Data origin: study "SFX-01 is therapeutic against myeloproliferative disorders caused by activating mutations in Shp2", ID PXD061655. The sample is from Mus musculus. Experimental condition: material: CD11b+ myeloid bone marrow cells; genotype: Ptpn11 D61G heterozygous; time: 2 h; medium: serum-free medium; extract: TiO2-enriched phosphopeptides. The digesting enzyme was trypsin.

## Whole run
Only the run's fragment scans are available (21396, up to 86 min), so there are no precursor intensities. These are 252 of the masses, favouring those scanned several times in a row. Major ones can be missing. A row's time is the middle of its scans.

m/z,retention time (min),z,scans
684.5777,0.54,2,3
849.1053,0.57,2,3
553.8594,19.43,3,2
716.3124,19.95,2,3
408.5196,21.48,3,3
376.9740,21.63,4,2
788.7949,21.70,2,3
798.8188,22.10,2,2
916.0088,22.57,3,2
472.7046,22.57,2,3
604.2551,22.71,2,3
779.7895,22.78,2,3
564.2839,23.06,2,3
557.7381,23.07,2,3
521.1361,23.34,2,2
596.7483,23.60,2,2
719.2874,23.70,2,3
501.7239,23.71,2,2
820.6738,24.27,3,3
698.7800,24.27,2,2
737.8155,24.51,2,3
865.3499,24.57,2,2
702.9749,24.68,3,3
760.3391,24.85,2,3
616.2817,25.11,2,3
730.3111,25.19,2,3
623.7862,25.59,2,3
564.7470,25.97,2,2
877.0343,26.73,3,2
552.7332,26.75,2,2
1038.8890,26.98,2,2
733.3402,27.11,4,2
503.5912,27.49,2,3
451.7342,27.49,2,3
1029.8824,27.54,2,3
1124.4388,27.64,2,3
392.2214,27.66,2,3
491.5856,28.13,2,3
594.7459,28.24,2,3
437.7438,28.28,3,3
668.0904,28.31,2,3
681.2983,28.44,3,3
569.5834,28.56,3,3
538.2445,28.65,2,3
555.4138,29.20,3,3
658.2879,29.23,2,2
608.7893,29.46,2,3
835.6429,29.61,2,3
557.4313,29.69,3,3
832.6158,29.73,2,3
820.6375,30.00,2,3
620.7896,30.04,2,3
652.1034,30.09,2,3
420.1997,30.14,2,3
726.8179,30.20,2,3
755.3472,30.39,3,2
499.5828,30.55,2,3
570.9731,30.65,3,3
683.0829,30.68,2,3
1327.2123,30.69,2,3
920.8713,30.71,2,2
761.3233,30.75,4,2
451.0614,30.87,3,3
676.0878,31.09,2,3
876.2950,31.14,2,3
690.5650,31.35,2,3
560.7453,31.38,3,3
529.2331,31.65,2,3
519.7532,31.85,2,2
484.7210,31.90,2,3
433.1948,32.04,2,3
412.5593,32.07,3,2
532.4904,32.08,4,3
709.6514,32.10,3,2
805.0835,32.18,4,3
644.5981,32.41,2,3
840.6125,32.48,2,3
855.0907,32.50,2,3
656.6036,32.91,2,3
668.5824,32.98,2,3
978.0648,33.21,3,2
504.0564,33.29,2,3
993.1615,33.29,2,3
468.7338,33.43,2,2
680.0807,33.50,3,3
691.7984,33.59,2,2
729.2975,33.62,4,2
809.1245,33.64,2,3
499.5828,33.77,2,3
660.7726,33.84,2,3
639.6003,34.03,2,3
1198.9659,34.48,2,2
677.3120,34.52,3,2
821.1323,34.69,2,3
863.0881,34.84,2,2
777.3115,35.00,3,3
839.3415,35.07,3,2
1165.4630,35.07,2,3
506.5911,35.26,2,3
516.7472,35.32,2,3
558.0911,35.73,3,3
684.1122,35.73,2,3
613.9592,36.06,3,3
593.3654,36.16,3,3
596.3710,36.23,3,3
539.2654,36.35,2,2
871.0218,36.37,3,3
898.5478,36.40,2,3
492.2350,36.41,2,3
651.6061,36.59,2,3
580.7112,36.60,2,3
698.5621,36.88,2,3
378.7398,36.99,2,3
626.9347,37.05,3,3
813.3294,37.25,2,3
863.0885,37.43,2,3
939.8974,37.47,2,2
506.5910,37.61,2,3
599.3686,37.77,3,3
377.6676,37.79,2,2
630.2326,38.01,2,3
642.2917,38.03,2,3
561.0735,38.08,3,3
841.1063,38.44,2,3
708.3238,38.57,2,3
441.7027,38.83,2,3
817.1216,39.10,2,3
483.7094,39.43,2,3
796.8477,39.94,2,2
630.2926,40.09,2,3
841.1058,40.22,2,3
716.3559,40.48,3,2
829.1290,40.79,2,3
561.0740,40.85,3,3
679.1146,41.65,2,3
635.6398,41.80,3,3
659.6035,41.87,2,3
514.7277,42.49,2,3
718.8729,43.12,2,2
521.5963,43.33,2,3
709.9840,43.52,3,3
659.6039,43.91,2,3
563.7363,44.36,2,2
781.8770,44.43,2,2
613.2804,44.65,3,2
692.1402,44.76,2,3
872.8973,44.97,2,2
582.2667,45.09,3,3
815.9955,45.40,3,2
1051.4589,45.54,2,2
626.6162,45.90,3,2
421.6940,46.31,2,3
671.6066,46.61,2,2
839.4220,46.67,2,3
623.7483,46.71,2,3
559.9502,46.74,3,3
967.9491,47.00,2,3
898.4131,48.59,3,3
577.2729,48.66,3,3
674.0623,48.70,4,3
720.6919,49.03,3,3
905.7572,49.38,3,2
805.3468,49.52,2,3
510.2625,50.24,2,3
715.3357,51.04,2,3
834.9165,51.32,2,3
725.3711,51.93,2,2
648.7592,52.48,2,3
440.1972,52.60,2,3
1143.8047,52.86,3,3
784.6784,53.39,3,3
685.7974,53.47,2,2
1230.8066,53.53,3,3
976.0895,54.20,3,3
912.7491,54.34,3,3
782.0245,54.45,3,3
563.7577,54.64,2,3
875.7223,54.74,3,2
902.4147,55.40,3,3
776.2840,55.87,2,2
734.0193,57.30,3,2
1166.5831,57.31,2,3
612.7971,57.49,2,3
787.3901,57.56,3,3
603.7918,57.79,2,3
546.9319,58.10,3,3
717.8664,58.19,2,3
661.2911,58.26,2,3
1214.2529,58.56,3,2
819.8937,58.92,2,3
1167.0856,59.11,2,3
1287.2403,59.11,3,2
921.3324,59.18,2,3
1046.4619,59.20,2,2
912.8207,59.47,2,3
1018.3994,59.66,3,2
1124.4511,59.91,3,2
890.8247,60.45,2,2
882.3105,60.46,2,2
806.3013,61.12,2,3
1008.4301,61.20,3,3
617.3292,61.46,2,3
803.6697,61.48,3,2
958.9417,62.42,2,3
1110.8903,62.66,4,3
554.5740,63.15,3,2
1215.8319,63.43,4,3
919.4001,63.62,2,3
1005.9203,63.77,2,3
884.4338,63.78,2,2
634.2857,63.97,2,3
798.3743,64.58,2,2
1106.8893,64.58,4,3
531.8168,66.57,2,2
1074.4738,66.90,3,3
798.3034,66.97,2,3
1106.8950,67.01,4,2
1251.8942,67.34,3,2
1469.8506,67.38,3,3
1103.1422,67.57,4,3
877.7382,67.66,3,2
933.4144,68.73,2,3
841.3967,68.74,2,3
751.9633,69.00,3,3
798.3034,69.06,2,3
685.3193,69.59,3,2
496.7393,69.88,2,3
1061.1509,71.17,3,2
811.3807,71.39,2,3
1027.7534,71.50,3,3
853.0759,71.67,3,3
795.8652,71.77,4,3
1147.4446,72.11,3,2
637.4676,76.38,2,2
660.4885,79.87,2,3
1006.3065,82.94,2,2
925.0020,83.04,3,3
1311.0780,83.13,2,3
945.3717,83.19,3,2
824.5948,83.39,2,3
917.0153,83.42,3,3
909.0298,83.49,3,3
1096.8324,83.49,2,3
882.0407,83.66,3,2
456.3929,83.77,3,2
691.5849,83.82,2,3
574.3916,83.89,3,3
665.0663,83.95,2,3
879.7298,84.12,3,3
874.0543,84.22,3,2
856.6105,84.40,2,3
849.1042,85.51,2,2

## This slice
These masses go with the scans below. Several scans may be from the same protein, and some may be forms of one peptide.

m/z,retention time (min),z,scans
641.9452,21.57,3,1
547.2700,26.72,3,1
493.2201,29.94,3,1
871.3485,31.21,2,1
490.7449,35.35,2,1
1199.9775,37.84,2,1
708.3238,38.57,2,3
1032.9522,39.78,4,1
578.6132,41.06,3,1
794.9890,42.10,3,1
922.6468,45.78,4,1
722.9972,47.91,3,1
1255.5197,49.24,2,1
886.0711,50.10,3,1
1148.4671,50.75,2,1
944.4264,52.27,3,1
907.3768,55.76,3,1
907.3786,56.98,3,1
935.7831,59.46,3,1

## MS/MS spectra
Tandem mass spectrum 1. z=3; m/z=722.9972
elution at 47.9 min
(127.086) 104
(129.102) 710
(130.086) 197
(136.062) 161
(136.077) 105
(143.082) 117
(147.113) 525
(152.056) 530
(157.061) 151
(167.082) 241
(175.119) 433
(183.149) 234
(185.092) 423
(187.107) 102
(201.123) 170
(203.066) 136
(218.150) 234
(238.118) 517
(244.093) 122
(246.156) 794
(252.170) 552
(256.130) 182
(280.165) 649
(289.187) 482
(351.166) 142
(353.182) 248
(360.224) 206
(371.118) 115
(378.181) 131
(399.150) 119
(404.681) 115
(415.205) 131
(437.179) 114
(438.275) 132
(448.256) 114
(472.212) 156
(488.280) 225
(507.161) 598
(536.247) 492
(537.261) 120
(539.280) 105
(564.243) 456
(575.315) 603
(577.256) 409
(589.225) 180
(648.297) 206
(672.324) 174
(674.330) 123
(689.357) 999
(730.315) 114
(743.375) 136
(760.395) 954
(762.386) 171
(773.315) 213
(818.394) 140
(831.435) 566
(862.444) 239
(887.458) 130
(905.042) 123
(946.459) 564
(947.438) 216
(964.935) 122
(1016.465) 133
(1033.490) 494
Ranked matches:
1) VSS(ph)PLPSPSAMSDAANSQAAAK (0.80)
2) VSSPLPS(ph)PSAMSDAANSQAAAK (0.10)
Localization is not certain.
Fragment ions, assuming the first:
y1 147.113
y2 218.150
y3 289.187
y4 360.224
y5 488.280
y6 575.315
y7 689.357
y8 760.395
y9 831.435
y10 946.459
y11 1033.490
b2 187.107
b5 564.243
y1-H2O 129.102
y1-NH3 130.086
y2-NH3 201.123
y8-NH3 743.375
y11-NH3 1016.465
b3-H3PO4 256.130
b4-H3PO4 353.182
b7-H2O 730.315
a5 536.247
internal AA 143.082
internal PS-H2O 167.082
internal PS 185.092
internal SD 203.066
internal PSAMSD 589.225

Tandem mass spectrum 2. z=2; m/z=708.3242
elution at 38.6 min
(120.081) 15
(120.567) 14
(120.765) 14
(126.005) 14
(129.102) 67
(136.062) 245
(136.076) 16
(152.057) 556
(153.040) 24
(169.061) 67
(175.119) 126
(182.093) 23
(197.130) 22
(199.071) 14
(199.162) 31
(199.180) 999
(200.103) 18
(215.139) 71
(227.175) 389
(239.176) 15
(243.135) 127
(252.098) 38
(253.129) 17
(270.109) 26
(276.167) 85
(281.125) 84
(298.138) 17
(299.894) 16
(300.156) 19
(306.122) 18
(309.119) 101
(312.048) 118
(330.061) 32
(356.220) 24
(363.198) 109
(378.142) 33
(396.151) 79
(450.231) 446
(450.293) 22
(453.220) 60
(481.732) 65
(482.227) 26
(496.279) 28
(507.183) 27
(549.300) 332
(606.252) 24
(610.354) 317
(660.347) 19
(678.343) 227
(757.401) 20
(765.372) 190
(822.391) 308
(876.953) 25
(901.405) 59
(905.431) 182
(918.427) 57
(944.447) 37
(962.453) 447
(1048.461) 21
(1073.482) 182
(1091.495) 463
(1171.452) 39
Ranked matches:
1) LLEGT(ph)GSEVSSTR (0.99)
Fragment ions:
y1 175.119
y2 276.167
y3 363.198
y4 450.231
y5 549.300
y6 678.343
y7 765.372
y8 822.391
b2 227.175
b3 356.220
y9-H3PO4 905.431
y9-H3PO4(2+) 453.220
y10-H3PO4 962.453
y10-H3PO4(2+) 481.732
y11-H3PO4 1091.495
b5-H3PO4 496.279
a2 199.180
internal LE-CO 215.139
internal LE 243.135
internal LEG 300.156

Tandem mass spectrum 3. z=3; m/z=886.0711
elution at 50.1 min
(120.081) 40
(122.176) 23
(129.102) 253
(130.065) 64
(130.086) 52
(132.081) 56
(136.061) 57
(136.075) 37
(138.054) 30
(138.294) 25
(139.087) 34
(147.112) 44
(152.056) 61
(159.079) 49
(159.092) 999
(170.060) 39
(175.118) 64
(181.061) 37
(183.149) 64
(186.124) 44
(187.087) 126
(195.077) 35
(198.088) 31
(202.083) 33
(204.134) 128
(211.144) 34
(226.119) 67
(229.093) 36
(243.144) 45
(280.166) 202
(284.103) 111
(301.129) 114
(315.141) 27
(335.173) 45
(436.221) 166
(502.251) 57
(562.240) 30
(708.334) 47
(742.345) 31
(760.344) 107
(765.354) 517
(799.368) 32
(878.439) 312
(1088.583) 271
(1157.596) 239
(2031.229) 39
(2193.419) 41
Ranked matches:
1) GAWNNNMNSGLNKS(ph)PLLGGSQTMGK (0.85)
2) another sequence or form (0.15)
Fragment ions:
y1 147.112
y2 204.134
y3 335.173
y4 436.221
y7 708.334
y8 765.354
y9 878.439
y11 1088.583
b3 315.141
y1-H2O 129.102
y1-NH3 130.086
y2-H2O 186.124
y12-H3PO4 1157.596
internal PL-CO 183.149
internal NS 202.083
internal PL 211.144
internal NN 229.093
internal NK 243.144
internal WN 301.129
imm(W) 159.092

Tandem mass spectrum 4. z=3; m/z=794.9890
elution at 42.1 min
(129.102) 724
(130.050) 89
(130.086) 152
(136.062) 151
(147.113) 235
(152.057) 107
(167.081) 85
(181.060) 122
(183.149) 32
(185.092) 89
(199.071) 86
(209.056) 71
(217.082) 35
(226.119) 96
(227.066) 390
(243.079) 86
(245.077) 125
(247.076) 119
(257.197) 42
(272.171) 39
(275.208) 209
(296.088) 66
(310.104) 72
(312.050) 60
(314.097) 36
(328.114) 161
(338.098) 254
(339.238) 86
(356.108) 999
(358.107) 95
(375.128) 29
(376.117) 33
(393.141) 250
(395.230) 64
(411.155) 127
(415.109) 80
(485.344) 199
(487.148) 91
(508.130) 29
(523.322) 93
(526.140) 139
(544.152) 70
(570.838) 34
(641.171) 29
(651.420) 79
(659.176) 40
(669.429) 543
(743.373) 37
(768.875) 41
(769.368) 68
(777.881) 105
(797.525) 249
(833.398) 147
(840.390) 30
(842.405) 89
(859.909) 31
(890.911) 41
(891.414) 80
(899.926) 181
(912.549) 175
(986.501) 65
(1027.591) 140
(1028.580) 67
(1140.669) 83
Ranked matches:
1) (pyro)-QDEMDES(ph)DDDLDDKPSPIKK (0.99)
Fragment ions:
y1 147.113
y2 275.208
y4 485.344
y6 669.429
y7 797.525
y8 912.549
y10 1140.669
y10(2+) 570.838
y13(2+) 743.373
b2 227.066
b3 356.108
b4 487.148
y1-H2O 129.102
y1-NH3 130.086
y2-H2O 257.197
y6-H2O 651.420
y14-H3PO4(2+) 777.881
y15-H3PO4(2+) 842.405
y16-H3PO4(2+) 899.926
b2-H2O 209.056
b3-H2O 338.098
a2 199.071
a3 328.114
internal PS-H2O 167.081
internal PS 185.092
internal DE-CO 217.082
internal DE 245.077
internal MD 247.076
internal PIK 339.238
internal DEM-H2O 358.107
internal DEM 376.117
internal PSPI 395.230
internal PSPIK 523.322

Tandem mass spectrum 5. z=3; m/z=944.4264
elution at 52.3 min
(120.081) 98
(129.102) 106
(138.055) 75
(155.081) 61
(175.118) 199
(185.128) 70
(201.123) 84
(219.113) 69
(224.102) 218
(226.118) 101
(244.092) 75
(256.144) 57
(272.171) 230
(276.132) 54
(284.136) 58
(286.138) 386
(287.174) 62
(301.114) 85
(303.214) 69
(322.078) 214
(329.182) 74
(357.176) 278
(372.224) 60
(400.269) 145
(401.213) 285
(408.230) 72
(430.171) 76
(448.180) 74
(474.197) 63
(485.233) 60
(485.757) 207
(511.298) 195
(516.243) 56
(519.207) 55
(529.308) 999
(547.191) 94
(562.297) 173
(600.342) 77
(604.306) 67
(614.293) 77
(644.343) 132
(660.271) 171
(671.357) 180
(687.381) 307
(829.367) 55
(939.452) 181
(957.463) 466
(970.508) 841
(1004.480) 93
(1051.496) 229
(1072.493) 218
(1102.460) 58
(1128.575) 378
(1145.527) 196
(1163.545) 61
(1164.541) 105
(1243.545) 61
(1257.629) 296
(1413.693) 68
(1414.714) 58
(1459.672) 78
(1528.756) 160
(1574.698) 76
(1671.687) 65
Ranked matches:
1) GDLAFGAPGPRPPS(ph)PFDDPTDDPERK (0.90)
Fragment ions:
y2 303.214
y4 529.308
y5 644.343
y8 957.463
y9 1072.493
b3 286.138
b4 357.176
y1-H2O 129.102
y4-H2O 511.298
y8-H2O 939.452
y19-H3PO4(2+) 1051.496
b7-H2O 614.293
a4 329.182
internal GAP 226.118
internal AFG 276.132
imm(F) 120.081

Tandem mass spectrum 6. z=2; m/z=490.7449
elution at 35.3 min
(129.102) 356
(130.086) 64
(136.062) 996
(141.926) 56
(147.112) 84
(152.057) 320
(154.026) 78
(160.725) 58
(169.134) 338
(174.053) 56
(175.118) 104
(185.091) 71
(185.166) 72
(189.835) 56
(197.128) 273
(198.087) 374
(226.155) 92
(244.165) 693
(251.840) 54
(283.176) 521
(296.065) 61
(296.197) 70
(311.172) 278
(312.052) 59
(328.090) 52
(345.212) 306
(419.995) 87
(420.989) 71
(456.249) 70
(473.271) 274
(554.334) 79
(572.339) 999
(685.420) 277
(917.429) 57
Ranked matches:
1) GGT(ph)LVQTPK (0.99)
Fragment ions:
y1 147.112
y2 244.165
y3 345.212
y4 473.271
y5 572.339
y6 685.420
b3 296.065
y1-H2O 129.102
y1-NH3 130.086
y2-H2O 226.155
y4-NH3 456.249
b3-H3PO4 198.087
b4-H3PO4 311.172

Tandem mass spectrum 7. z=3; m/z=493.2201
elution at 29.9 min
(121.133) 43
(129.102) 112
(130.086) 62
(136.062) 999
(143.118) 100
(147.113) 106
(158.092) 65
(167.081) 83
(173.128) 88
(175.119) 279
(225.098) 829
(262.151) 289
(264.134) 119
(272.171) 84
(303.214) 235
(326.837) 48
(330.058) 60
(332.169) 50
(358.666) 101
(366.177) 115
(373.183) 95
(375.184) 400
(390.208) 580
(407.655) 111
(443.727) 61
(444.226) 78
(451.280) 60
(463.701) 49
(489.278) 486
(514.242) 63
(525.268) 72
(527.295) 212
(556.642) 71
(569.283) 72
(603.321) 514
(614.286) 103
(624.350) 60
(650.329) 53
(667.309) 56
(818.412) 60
Ranked matches:
1) SHTGDLS(ph)PNVQSR (0.95)
Fragment ions:
y1 175.119
y2 262.151
y3 390.208
y4 489.278
y5 603.321
b2 225.098
y1-NH3 158.092
y3-NH3 373.183

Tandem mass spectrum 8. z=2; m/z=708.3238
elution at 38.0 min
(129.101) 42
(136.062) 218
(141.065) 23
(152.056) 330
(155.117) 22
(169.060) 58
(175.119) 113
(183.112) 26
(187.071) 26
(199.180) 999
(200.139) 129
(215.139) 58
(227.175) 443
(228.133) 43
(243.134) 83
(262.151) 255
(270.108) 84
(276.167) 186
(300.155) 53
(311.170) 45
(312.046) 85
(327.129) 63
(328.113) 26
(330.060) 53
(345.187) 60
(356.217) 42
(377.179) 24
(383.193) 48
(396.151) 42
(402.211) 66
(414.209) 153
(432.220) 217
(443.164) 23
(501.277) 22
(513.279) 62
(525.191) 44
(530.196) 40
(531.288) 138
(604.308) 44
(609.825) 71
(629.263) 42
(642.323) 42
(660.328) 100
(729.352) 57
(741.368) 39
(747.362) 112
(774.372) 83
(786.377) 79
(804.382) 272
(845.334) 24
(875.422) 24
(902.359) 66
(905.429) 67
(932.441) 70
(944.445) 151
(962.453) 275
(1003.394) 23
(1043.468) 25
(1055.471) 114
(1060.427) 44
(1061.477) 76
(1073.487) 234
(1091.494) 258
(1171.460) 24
Same precursor as scan 2. A modification may sit on another residue here, which would move the fragments between the two sites. Shared peaks include scan 2's b2, b3, y1 and y2.
Ranked matches:
1) LLEGTGSEVSS(ph)TR (0.95)
Fragment ions:
y1 175.119
y2 276.167
y3 443.164
y4 530.196
y5 629.263
y7 845.334
y8 902.359
y10 1060.427
b2 227.175
b3 356.217
y3-H3PO4 345.187
y4-H3PO4 432.220
y5-H3PO4 531.288
y6-H3PO4 660.328
y7-H3PO4 747.362
y8-H3PO4 804.382
y9-H3PO4 905.429
y10-H3PO4 962.453
y11-H3PO4 1091.494
y11-H2O 1171.460
a2 199.180
internal EG-H2O 169.060
internal EG 187.071
internal LE-CO 215.139
internal LE 243.134
internal LEG 300.155

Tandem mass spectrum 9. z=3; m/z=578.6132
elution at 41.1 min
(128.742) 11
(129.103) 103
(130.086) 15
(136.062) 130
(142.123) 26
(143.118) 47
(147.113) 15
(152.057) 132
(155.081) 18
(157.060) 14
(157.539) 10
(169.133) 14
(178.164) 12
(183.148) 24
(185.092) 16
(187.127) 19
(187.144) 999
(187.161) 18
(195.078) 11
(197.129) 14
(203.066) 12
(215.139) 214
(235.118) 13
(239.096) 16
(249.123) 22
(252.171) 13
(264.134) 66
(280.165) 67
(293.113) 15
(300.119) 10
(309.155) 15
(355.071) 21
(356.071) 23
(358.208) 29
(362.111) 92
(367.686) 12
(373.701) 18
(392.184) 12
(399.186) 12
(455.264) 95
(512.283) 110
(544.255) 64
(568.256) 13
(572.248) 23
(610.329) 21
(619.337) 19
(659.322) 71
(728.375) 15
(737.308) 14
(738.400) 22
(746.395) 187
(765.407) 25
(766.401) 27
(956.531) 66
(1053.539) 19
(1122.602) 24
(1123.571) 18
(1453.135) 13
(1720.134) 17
Ranked matches:
1) TLSDPPS(ph)PLPHGPPNK (0.98)
Fragment ions:
y1 147.113
y3 358.208
y4 455.264
y5 512.283
y7 746.395
y7(2+) 373.701
y9 956.531
y12(2+) 659.322
b2 215.139
y1-H2O 129.103
y1-NH3 130.086
y11-H3PO4 1122.602
y12-H3PO4(2+) 610.329
b2-H2O 197.129
b4-H2O 399.186
a2 187.144
internal GP 155.081
internal SD 203.066
internal PH 235.118
internal SDP 300.119
internal PPN 309.155
internal PPS(ph) 362.111
internal PPS(ph)PL 572.248

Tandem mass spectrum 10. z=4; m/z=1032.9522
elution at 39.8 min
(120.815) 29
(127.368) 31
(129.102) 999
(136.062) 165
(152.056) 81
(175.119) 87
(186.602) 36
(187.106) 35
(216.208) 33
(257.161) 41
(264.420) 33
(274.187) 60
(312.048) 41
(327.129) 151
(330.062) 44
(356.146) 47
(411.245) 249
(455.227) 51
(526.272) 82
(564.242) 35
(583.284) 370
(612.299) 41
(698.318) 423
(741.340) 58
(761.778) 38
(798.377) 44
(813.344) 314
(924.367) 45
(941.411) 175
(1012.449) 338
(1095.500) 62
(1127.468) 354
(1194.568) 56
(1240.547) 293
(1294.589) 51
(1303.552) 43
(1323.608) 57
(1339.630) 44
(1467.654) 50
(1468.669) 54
Ranked matches:
1) GAKPNDPGSAEAVEGSKPEEVGS(ph)EQGDSVLDAQDGDDHVR (0.45)
2) GAKPNDPGSAEAVEGSKPEEVGSEQGDS(ph)VLDAQDGDDHVR (0.30)
3) GAKPNDPGSAEAVEGS(ph)KPEEVGSEQGDSVLDAQDGDDHVR (0.10)
Localization is not certain.
Fragment ions, assuming the first:
y1 175.119
y2 274.187
y3 411.245
y4 526.272
y6 698.318
y7 813.344
y8 941.411
y9 1012.449
y10 1127.468
y10(2+) 564.242
y11 1240.547
y12 1339.630
b3 257.161
b6 583.284
b12 1095.500
b13 1194.568
b14 1323.608
b16 1467.654
b17(2+) 798.377
y8-NH3 924.367
y28-H3PO4(2+) 1468.669
internal SV 187.106
internal PND 327.129
internal PEE 356.146
internal KPND 455.227

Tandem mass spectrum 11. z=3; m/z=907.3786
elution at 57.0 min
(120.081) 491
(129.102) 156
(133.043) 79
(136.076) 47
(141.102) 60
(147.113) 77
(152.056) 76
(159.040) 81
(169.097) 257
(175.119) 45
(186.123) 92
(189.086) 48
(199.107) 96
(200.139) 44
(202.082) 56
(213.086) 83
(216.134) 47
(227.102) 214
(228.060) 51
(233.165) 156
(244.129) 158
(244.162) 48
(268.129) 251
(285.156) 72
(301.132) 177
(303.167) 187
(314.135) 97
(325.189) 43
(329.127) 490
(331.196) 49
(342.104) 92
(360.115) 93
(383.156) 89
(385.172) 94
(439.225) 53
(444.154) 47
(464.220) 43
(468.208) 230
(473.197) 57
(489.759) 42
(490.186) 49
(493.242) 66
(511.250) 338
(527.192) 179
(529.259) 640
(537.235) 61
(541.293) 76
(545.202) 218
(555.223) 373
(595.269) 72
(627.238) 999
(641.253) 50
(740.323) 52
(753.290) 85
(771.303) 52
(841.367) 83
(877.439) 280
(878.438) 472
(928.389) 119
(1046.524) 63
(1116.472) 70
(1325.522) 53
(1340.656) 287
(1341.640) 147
Ranked matches:
1) DTPAC(cam)PEPGPTDSFMTSSTIPESS(ph)K as its M+1 isotope (0.65)
2) DTPAC(cam)PEPGPTDSFMTSSTIPES(ph)SK as its M+1 isotope (0.35)
Localization is not certain.
Fragment ions, assuming the first:
y1 147.113
y5 627.238
y6 740.323
y7 841.367
y8 928.389
y10 1116.472
b3 314.135
b4 385.172
b5 545.202
b7 771.303
b13 1325.522
y1-H2O 129.102
y2-H3PO4 216.134
y3-H3PO4 303.167
y5-H3PO4 529.259
b5-H2O 527.192
b7-H2O 753.290
a2 189.086
internal PAC(cam) 329.127
internal PGPTD 468.208
internal PAC(cam)PE 555.223
imm(F) 120.081
imm(C(cam)) 133.043

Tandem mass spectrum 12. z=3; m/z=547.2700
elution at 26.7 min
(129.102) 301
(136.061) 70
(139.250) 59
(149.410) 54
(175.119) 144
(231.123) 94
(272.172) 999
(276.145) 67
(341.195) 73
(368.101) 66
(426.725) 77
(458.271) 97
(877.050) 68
Ranked matches:
1) KNPEARGDAGWADPR (0.60)
2) another sequence or form (0.40)
Fragment ions:
y1 175.119
y2 272.172

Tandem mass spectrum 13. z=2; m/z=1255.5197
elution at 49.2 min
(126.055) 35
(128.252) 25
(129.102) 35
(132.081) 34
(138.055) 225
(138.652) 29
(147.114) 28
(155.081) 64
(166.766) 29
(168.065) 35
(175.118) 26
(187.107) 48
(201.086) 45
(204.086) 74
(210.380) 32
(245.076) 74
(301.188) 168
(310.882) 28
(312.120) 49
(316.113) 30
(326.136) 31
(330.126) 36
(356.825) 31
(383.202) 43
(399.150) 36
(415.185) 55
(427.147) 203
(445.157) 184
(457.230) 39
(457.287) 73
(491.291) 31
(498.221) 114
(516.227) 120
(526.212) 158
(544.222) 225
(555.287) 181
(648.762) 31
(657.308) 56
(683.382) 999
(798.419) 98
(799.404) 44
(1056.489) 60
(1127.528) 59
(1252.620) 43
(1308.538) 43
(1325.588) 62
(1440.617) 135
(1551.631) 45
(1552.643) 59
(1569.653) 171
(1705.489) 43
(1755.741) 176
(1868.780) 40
Ranked matches:
1) EAEDVIWEDS(ph)EAEEDPERPGK (0.99)
Fragment ions:
y1 147.114
y3 301.188
y4 457.287
y6 683.382
y7 798.419
y9 1056.489
y10 1127.528
b2 201.086
b3 330.126
b4 445.157
b5 544.222
b6 657.308
y1-H2O 129.102
y2-NH3 187.107
y12-H3PO4 1325.588
y13-H3PO4 1440.617
y14-H3PO4 1569.653
y15-H3PO4 1755.741
b3-H2O 312.120
b4-H2O 427.147
b5-H2O 526.212
a5 516.227
internal PG 155.081
internal ED 245.076
internal AED 316.113
internal PER 383.202
internal EDVI 457.230

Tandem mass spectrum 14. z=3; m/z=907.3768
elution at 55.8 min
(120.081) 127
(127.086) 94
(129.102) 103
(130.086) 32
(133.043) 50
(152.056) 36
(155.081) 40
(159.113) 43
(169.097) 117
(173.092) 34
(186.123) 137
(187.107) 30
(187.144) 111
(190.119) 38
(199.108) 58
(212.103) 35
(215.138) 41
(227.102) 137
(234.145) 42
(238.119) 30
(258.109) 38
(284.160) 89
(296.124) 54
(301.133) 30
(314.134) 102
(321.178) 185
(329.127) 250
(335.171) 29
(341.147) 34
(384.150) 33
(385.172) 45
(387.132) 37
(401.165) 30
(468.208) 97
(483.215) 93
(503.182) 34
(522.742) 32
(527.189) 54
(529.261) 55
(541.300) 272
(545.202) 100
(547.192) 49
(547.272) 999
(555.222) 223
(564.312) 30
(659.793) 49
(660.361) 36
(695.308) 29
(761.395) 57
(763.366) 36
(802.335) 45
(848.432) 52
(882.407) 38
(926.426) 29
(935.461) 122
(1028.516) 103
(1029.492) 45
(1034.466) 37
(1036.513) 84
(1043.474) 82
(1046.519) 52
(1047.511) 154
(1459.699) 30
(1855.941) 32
Ranked matches:
1) DTPAC(cam)PEPGPTDS(ph)FMTSSTIPESSK as its M+1 isotope (0.75)
2) DTPAC(cam)PEPGPT(ph)DSFMTSSTIPESSK as its M+1 isotope (0.15)
Localization is not certain.
Fragment ions, assuming the first:
y2 234.145
y3 321.178
y5 547.272
y6 660.361
y7 761.395
y8 848.432
y9 935.461
y10 1036.513
b3 314.134
b4 385.172
b5 545.202
y1-H2O 129.102
y1-NH3 130.086
y5-H2O 529.261
b3-H2O 296.124
b5-H2O 527.189
internal PAC(cam) 329.127
internal C(cam)PE 387.132
internal PESS 401.165
internal PGPTD 468.208
internal PAC(cam)PE 555.222
imm(F) 120.081
imm(C(cam)) 133.043

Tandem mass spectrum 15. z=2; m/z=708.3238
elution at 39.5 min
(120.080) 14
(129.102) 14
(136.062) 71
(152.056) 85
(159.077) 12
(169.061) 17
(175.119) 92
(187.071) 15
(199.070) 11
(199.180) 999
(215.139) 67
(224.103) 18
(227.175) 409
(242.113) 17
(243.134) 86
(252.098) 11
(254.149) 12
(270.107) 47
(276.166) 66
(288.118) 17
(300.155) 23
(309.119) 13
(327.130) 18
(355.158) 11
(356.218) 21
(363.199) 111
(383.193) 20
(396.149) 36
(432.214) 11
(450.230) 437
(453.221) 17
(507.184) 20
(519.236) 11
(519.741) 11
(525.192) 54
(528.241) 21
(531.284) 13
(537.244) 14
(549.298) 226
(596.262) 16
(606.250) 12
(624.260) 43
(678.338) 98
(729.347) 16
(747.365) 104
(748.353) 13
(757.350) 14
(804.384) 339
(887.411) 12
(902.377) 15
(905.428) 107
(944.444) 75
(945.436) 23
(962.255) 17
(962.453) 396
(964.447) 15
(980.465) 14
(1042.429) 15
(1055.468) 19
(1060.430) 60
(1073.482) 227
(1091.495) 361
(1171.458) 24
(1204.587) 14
The same precursor as scan 8. A modification may sit on another residue here, which would move the fragments between the two sites. The peaks in common include that scan's b2, b3, y1, y2 and y10.
Ranked matches:
1) LLEGTGS(ph)EVSSTR (0.95)
Fragment ions:
y1 175.119
y2 276.166
y3 363.199
y4 450.230
y5 549.298
y6 678.338
y10 1060.430
b2 227.175
b3 356.218
y5-H2O 531.284
y7-H3PO4 747.365
y8-H3PO4 804.384
y9-H3PO4 905.428
y9-H3PO4(2+) 453.221
y10-H3PO4 962.453
y11-H3PO4 1091.495
y11-H2O 1171.458
y12-H3PO4 1204.587
a2 199.180
internal GT 159.077
internal EG-H2O 169.061
internal EG 187.071
internal LE-CO 215.139
internal LE 243.134
internal EGT-H2O 270.107
internal EGT 288.118
internal LEG 300.155

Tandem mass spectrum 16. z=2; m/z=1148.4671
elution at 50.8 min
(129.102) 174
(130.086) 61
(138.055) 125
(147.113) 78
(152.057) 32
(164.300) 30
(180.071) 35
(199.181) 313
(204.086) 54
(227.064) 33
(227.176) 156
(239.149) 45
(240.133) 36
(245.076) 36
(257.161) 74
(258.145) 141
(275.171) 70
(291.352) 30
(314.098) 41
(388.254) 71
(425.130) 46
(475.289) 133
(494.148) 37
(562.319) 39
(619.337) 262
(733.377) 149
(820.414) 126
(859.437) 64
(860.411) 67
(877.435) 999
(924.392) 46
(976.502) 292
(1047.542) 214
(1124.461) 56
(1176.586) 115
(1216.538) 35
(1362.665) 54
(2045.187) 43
Ranked matches:
1) LLEDS(ph)ES(ph)GEEAVGSNGSSLQK (0.99)
Fragment ions:
y1 147.113
y2 275.171
y3 388.254
y4 475.289
y5 562.319
y6 619.337
y7 733.377
y8 820.414
y9 877.435
y10 976.502
y11 1047.542
y12 1176.586
y14 1362.665
b2 227.176
y1-H2O 129.102
y1-NH3 130.086
y2-H2O 257.161
y2-NH3 258.145
y9-H2O 859.437
y9-NH3 860.411
a2 199.181
internal ED-H2O 227.064
internal ED 245.076

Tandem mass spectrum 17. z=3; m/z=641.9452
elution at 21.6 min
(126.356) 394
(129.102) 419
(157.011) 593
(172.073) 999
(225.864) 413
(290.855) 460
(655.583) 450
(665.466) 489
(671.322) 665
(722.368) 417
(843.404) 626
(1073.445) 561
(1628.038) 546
Ranked matches:
1) NGGGGGGSGLHC(cam)AGNGGGGGGGPR (0.60)
2) another sequence or form (0.40)
Fragment ions:
y9 671.322
y13 1073.445
b2 172.073

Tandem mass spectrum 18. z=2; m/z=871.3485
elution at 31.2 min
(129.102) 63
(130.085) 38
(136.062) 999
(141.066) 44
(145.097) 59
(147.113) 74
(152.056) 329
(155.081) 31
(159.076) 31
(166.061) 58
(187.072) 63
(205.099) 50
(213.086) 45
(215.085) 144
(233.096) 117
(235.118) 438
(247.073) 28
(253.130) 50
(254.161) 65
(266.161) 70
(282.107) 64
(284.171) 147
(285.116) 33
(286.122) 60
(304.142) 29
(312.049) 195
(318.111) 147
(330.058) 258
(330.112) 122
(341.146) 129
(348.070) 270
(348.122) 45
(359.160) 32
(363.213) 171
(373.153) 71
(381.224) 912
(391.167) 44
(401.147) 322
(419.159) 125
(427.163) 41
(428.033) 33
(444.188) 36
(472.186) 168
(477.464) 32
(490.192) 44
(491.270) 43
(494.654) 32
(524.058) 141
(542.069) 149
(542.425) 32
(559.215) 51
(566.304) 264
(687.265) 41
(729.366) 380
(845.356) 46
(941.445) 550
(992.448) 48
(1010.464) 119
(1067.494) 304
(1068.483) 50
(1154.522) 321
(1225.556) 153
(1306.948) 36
Ranked matches:
1) ADMTASGS(ph)PDYGQPHK (0.98)
Fragment ions:
y1 147.113
y2 284.171
y3 381.224
y5 566.304
y6 729.366
y8 941.445
b2 187.072
b3 318.111
b4 419.159
b5 490.192
y1-H2O 129.102
y1-NH3 130.085
y2-H2O 266.161
y3-H2O 363.213
y4-H2O 491.270
y9-H3PO4 1010.464
y10-H3PO4 1067.494
y11-H3PO4 1154.522
y12-H3PO4 1225.556
b4-H2O 401.147
b5-H2O 472.186
b6-H2O 559.215
a2 159.076
internal MT-CO 205.099
internal PD 213.086
internal MT-H2O 215.085
internal MT 233.096
internal PH 235.118
internal DM 247.073
internal DMT-H2O 330.112
internal DMT 348.122

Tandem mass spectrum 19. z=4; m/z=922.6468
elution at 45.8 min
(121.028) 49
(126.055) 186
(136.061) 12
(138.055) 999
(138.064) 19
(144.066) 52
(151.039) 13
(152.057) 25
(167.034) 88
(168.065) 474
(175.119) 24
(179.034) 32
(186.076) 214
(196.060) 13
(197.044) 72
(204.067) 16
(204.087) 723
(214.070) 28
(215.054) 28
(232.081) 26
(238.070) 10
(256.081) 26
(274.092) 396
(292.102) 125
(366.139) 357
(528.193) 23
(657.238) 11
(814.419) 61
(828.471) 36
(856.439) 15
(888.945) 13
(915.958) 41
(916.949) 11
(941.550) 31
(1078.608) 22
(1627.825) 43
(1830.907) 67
Ranked matches: unknown

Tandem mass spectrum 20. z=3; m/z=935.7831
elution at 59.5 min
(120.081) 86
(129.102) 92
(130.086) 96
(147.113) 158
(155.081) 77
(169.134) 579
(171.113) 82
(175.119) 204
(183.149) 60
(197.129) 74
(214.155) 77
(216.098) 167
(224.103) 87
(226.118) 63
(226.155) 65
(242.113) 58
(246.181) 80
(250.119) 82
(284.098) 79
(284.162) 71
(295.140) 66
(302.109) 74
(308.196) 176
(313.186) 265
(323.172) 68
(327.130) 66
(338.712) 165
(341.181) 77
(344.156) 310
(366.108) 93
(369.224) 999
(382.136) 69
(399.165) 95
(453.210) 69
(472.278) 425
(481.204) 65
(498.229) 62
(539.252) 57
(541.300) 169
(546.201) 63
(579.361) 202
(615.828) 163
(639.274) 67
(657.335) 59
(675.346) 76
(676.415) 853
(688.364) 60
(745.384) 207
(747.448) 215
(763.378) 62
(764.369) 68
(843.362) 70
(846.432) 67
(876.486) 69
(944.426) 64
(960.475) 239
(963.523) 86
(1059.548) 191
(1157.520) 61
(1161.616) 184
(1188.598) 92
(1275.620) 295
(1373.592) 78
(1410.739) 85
Ranked matches:
1) TNQIFASTSTDLPTS(ph)PTSEAPPLPPR (0.85)
2) another sequence or form (0.15)
Fragment ions:
y1 175.119
y3 369.224
y5 579.361
y6 676.415
y6(2+) 338.712
y7 747.448
y8 876.486
y9 963.523
y11 1161.616
b2 216.098
b3 344.156
b6 675.346
y12-H3PO4(2+) 615.828
b3-NH3 327.130
b6-H2O 657.335
internal PPL 308.196
internal PTS(ph) 366.108
imm(F) 120.081

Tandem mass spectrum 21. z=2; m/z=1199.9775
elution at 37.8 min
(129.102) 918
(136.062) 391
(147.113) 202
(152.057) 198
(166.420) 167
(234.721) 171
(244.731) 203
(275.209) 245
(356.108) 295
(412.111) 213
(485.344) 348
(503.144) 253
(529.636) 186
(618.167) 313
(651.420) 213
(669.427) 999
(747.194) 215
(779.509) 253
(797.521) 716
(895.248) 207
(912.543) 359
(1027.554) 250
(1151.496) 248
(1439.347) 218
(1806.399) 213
Compared with scan 4, this peptide measures about 16.00 Da heavier. The peaks in common include that scan's b3, y1, y2, y4, y6, y7 and y8. Shifted by that mass: scan 4's b4 to 503.144.
Ranked matches:
1) (pyro)-QDEM(ox)DES(ph)DDDLDDKPSPIKK (0.90)
Fragment ions:
y1 147.113
y2 275.209
y4 485.344
y6 669.427
y7 797.521
y8 912.543
b3 356.108
b4 503.144
b5 618.167
y1-H2O 129.102
y6-H2O 651.420
y7-H2O 779.509

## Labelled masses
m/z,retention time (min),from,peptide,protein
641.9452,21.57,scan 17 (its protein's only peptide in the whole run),NGGGGGGSGLHC(cam)AGNGGGGGGGPR (uncertain),"Snx27, if the peptide is right (rests on one peptide)"
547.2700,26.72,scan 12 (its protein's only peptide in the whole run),KNPEARGDAGWADPR (uncertain),"Ikbip, if the peptide is right (rests on one peptide)"
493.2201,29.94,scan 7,SHTGDLS(ph)PNVQSR,Asap1
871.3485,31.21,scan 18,ADMTASGS(ph)PDYGQPHK,Fli1
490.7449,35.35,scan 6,GGT(ph)LVQTPK,Ltb4r
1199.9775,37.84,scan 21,(pyro)-QDEM(ox)DES(ph)DDDLDDKPSPIKK,Asap1
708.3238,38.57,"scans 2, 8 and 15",LLEGT(ph)GSEVSSTR,Ltb4r
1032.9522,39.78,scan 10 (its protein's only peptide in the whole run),GAKPNDPGSAEAVEGSKPEEVGS(ph)EQGDSVLDAQDGDDHVR (site uncertain),Helb (rests on one peptide)
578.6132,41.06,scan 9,TLSDPPS(ph)PLPHGPPNK,Asap1
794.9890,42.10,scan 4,(pyro)-QDEMDES(ph)DDDLDDKPSPIKK,Asap1
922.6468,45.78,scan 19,unassigned,-
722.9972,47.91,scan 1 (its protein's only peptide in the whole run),VSS(ph)PLPSPSAMSDAANSQAAAK (site uncertain),Gatad2b (rests on one peptide)
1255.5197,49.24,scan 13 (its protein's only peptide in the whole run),EAEDVIWEDS(ph)EAEEDPERPGK,Rnaseh2a (rests on one peptide)
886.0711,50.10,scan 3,GAWNNNMNSGLNKS(ph)PLLGGSQTMGK,Fli1
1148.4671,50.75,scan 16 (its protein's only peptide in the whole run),LLEDS(ph)ES(ph)GEEAVGSNGSSLQK,Dhx16 (rests on one peptide)
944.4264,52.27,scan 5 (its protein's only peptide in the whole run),GDLAFGAPGPRPPS(ph)PFDDPTDDPERK,Med12 (rests on one peptide)
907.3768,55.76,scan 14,DTPAC(cam)PEPGPTDS(ph)FMTSSTIPESSK as its M+1 isotope (site uncertain),Ltb4r
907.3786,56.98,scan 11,DTPAC(cam)PEPGPTDSFMTSSTIPESS(ph)K as its M+1 isotope (site uncertain),Ltb4r
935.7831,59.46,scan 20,TNQIFASTSTDLPTS(ph)PTSEAPPLPPR,Asap1

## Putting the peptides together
- Scans 2, 6, 8, 11, 14 and 15: 3 peptides of Leukotriene B4 receptor 1 (Ltb4r, O88855). These scans cover residues 304-316 and 318-351 of its 351 residues.
- Scans 3 and 18: 2 peptides of Friend leukemia integration 1 transcription factor (Fli1, P26323). These scans cover residues 32-47 and 228-252 of its 452 residues.
- Scans 4, 7, 9, 20 and 21: 4 peptides of Arf-GAP with SH3 domain, ANK repeat and PH domain-containing protein 1 (Asap1, Q9QWY8). These scans cover residues 726-745, 786-811, 852-867 and 1039-1051 of its 1147 residues.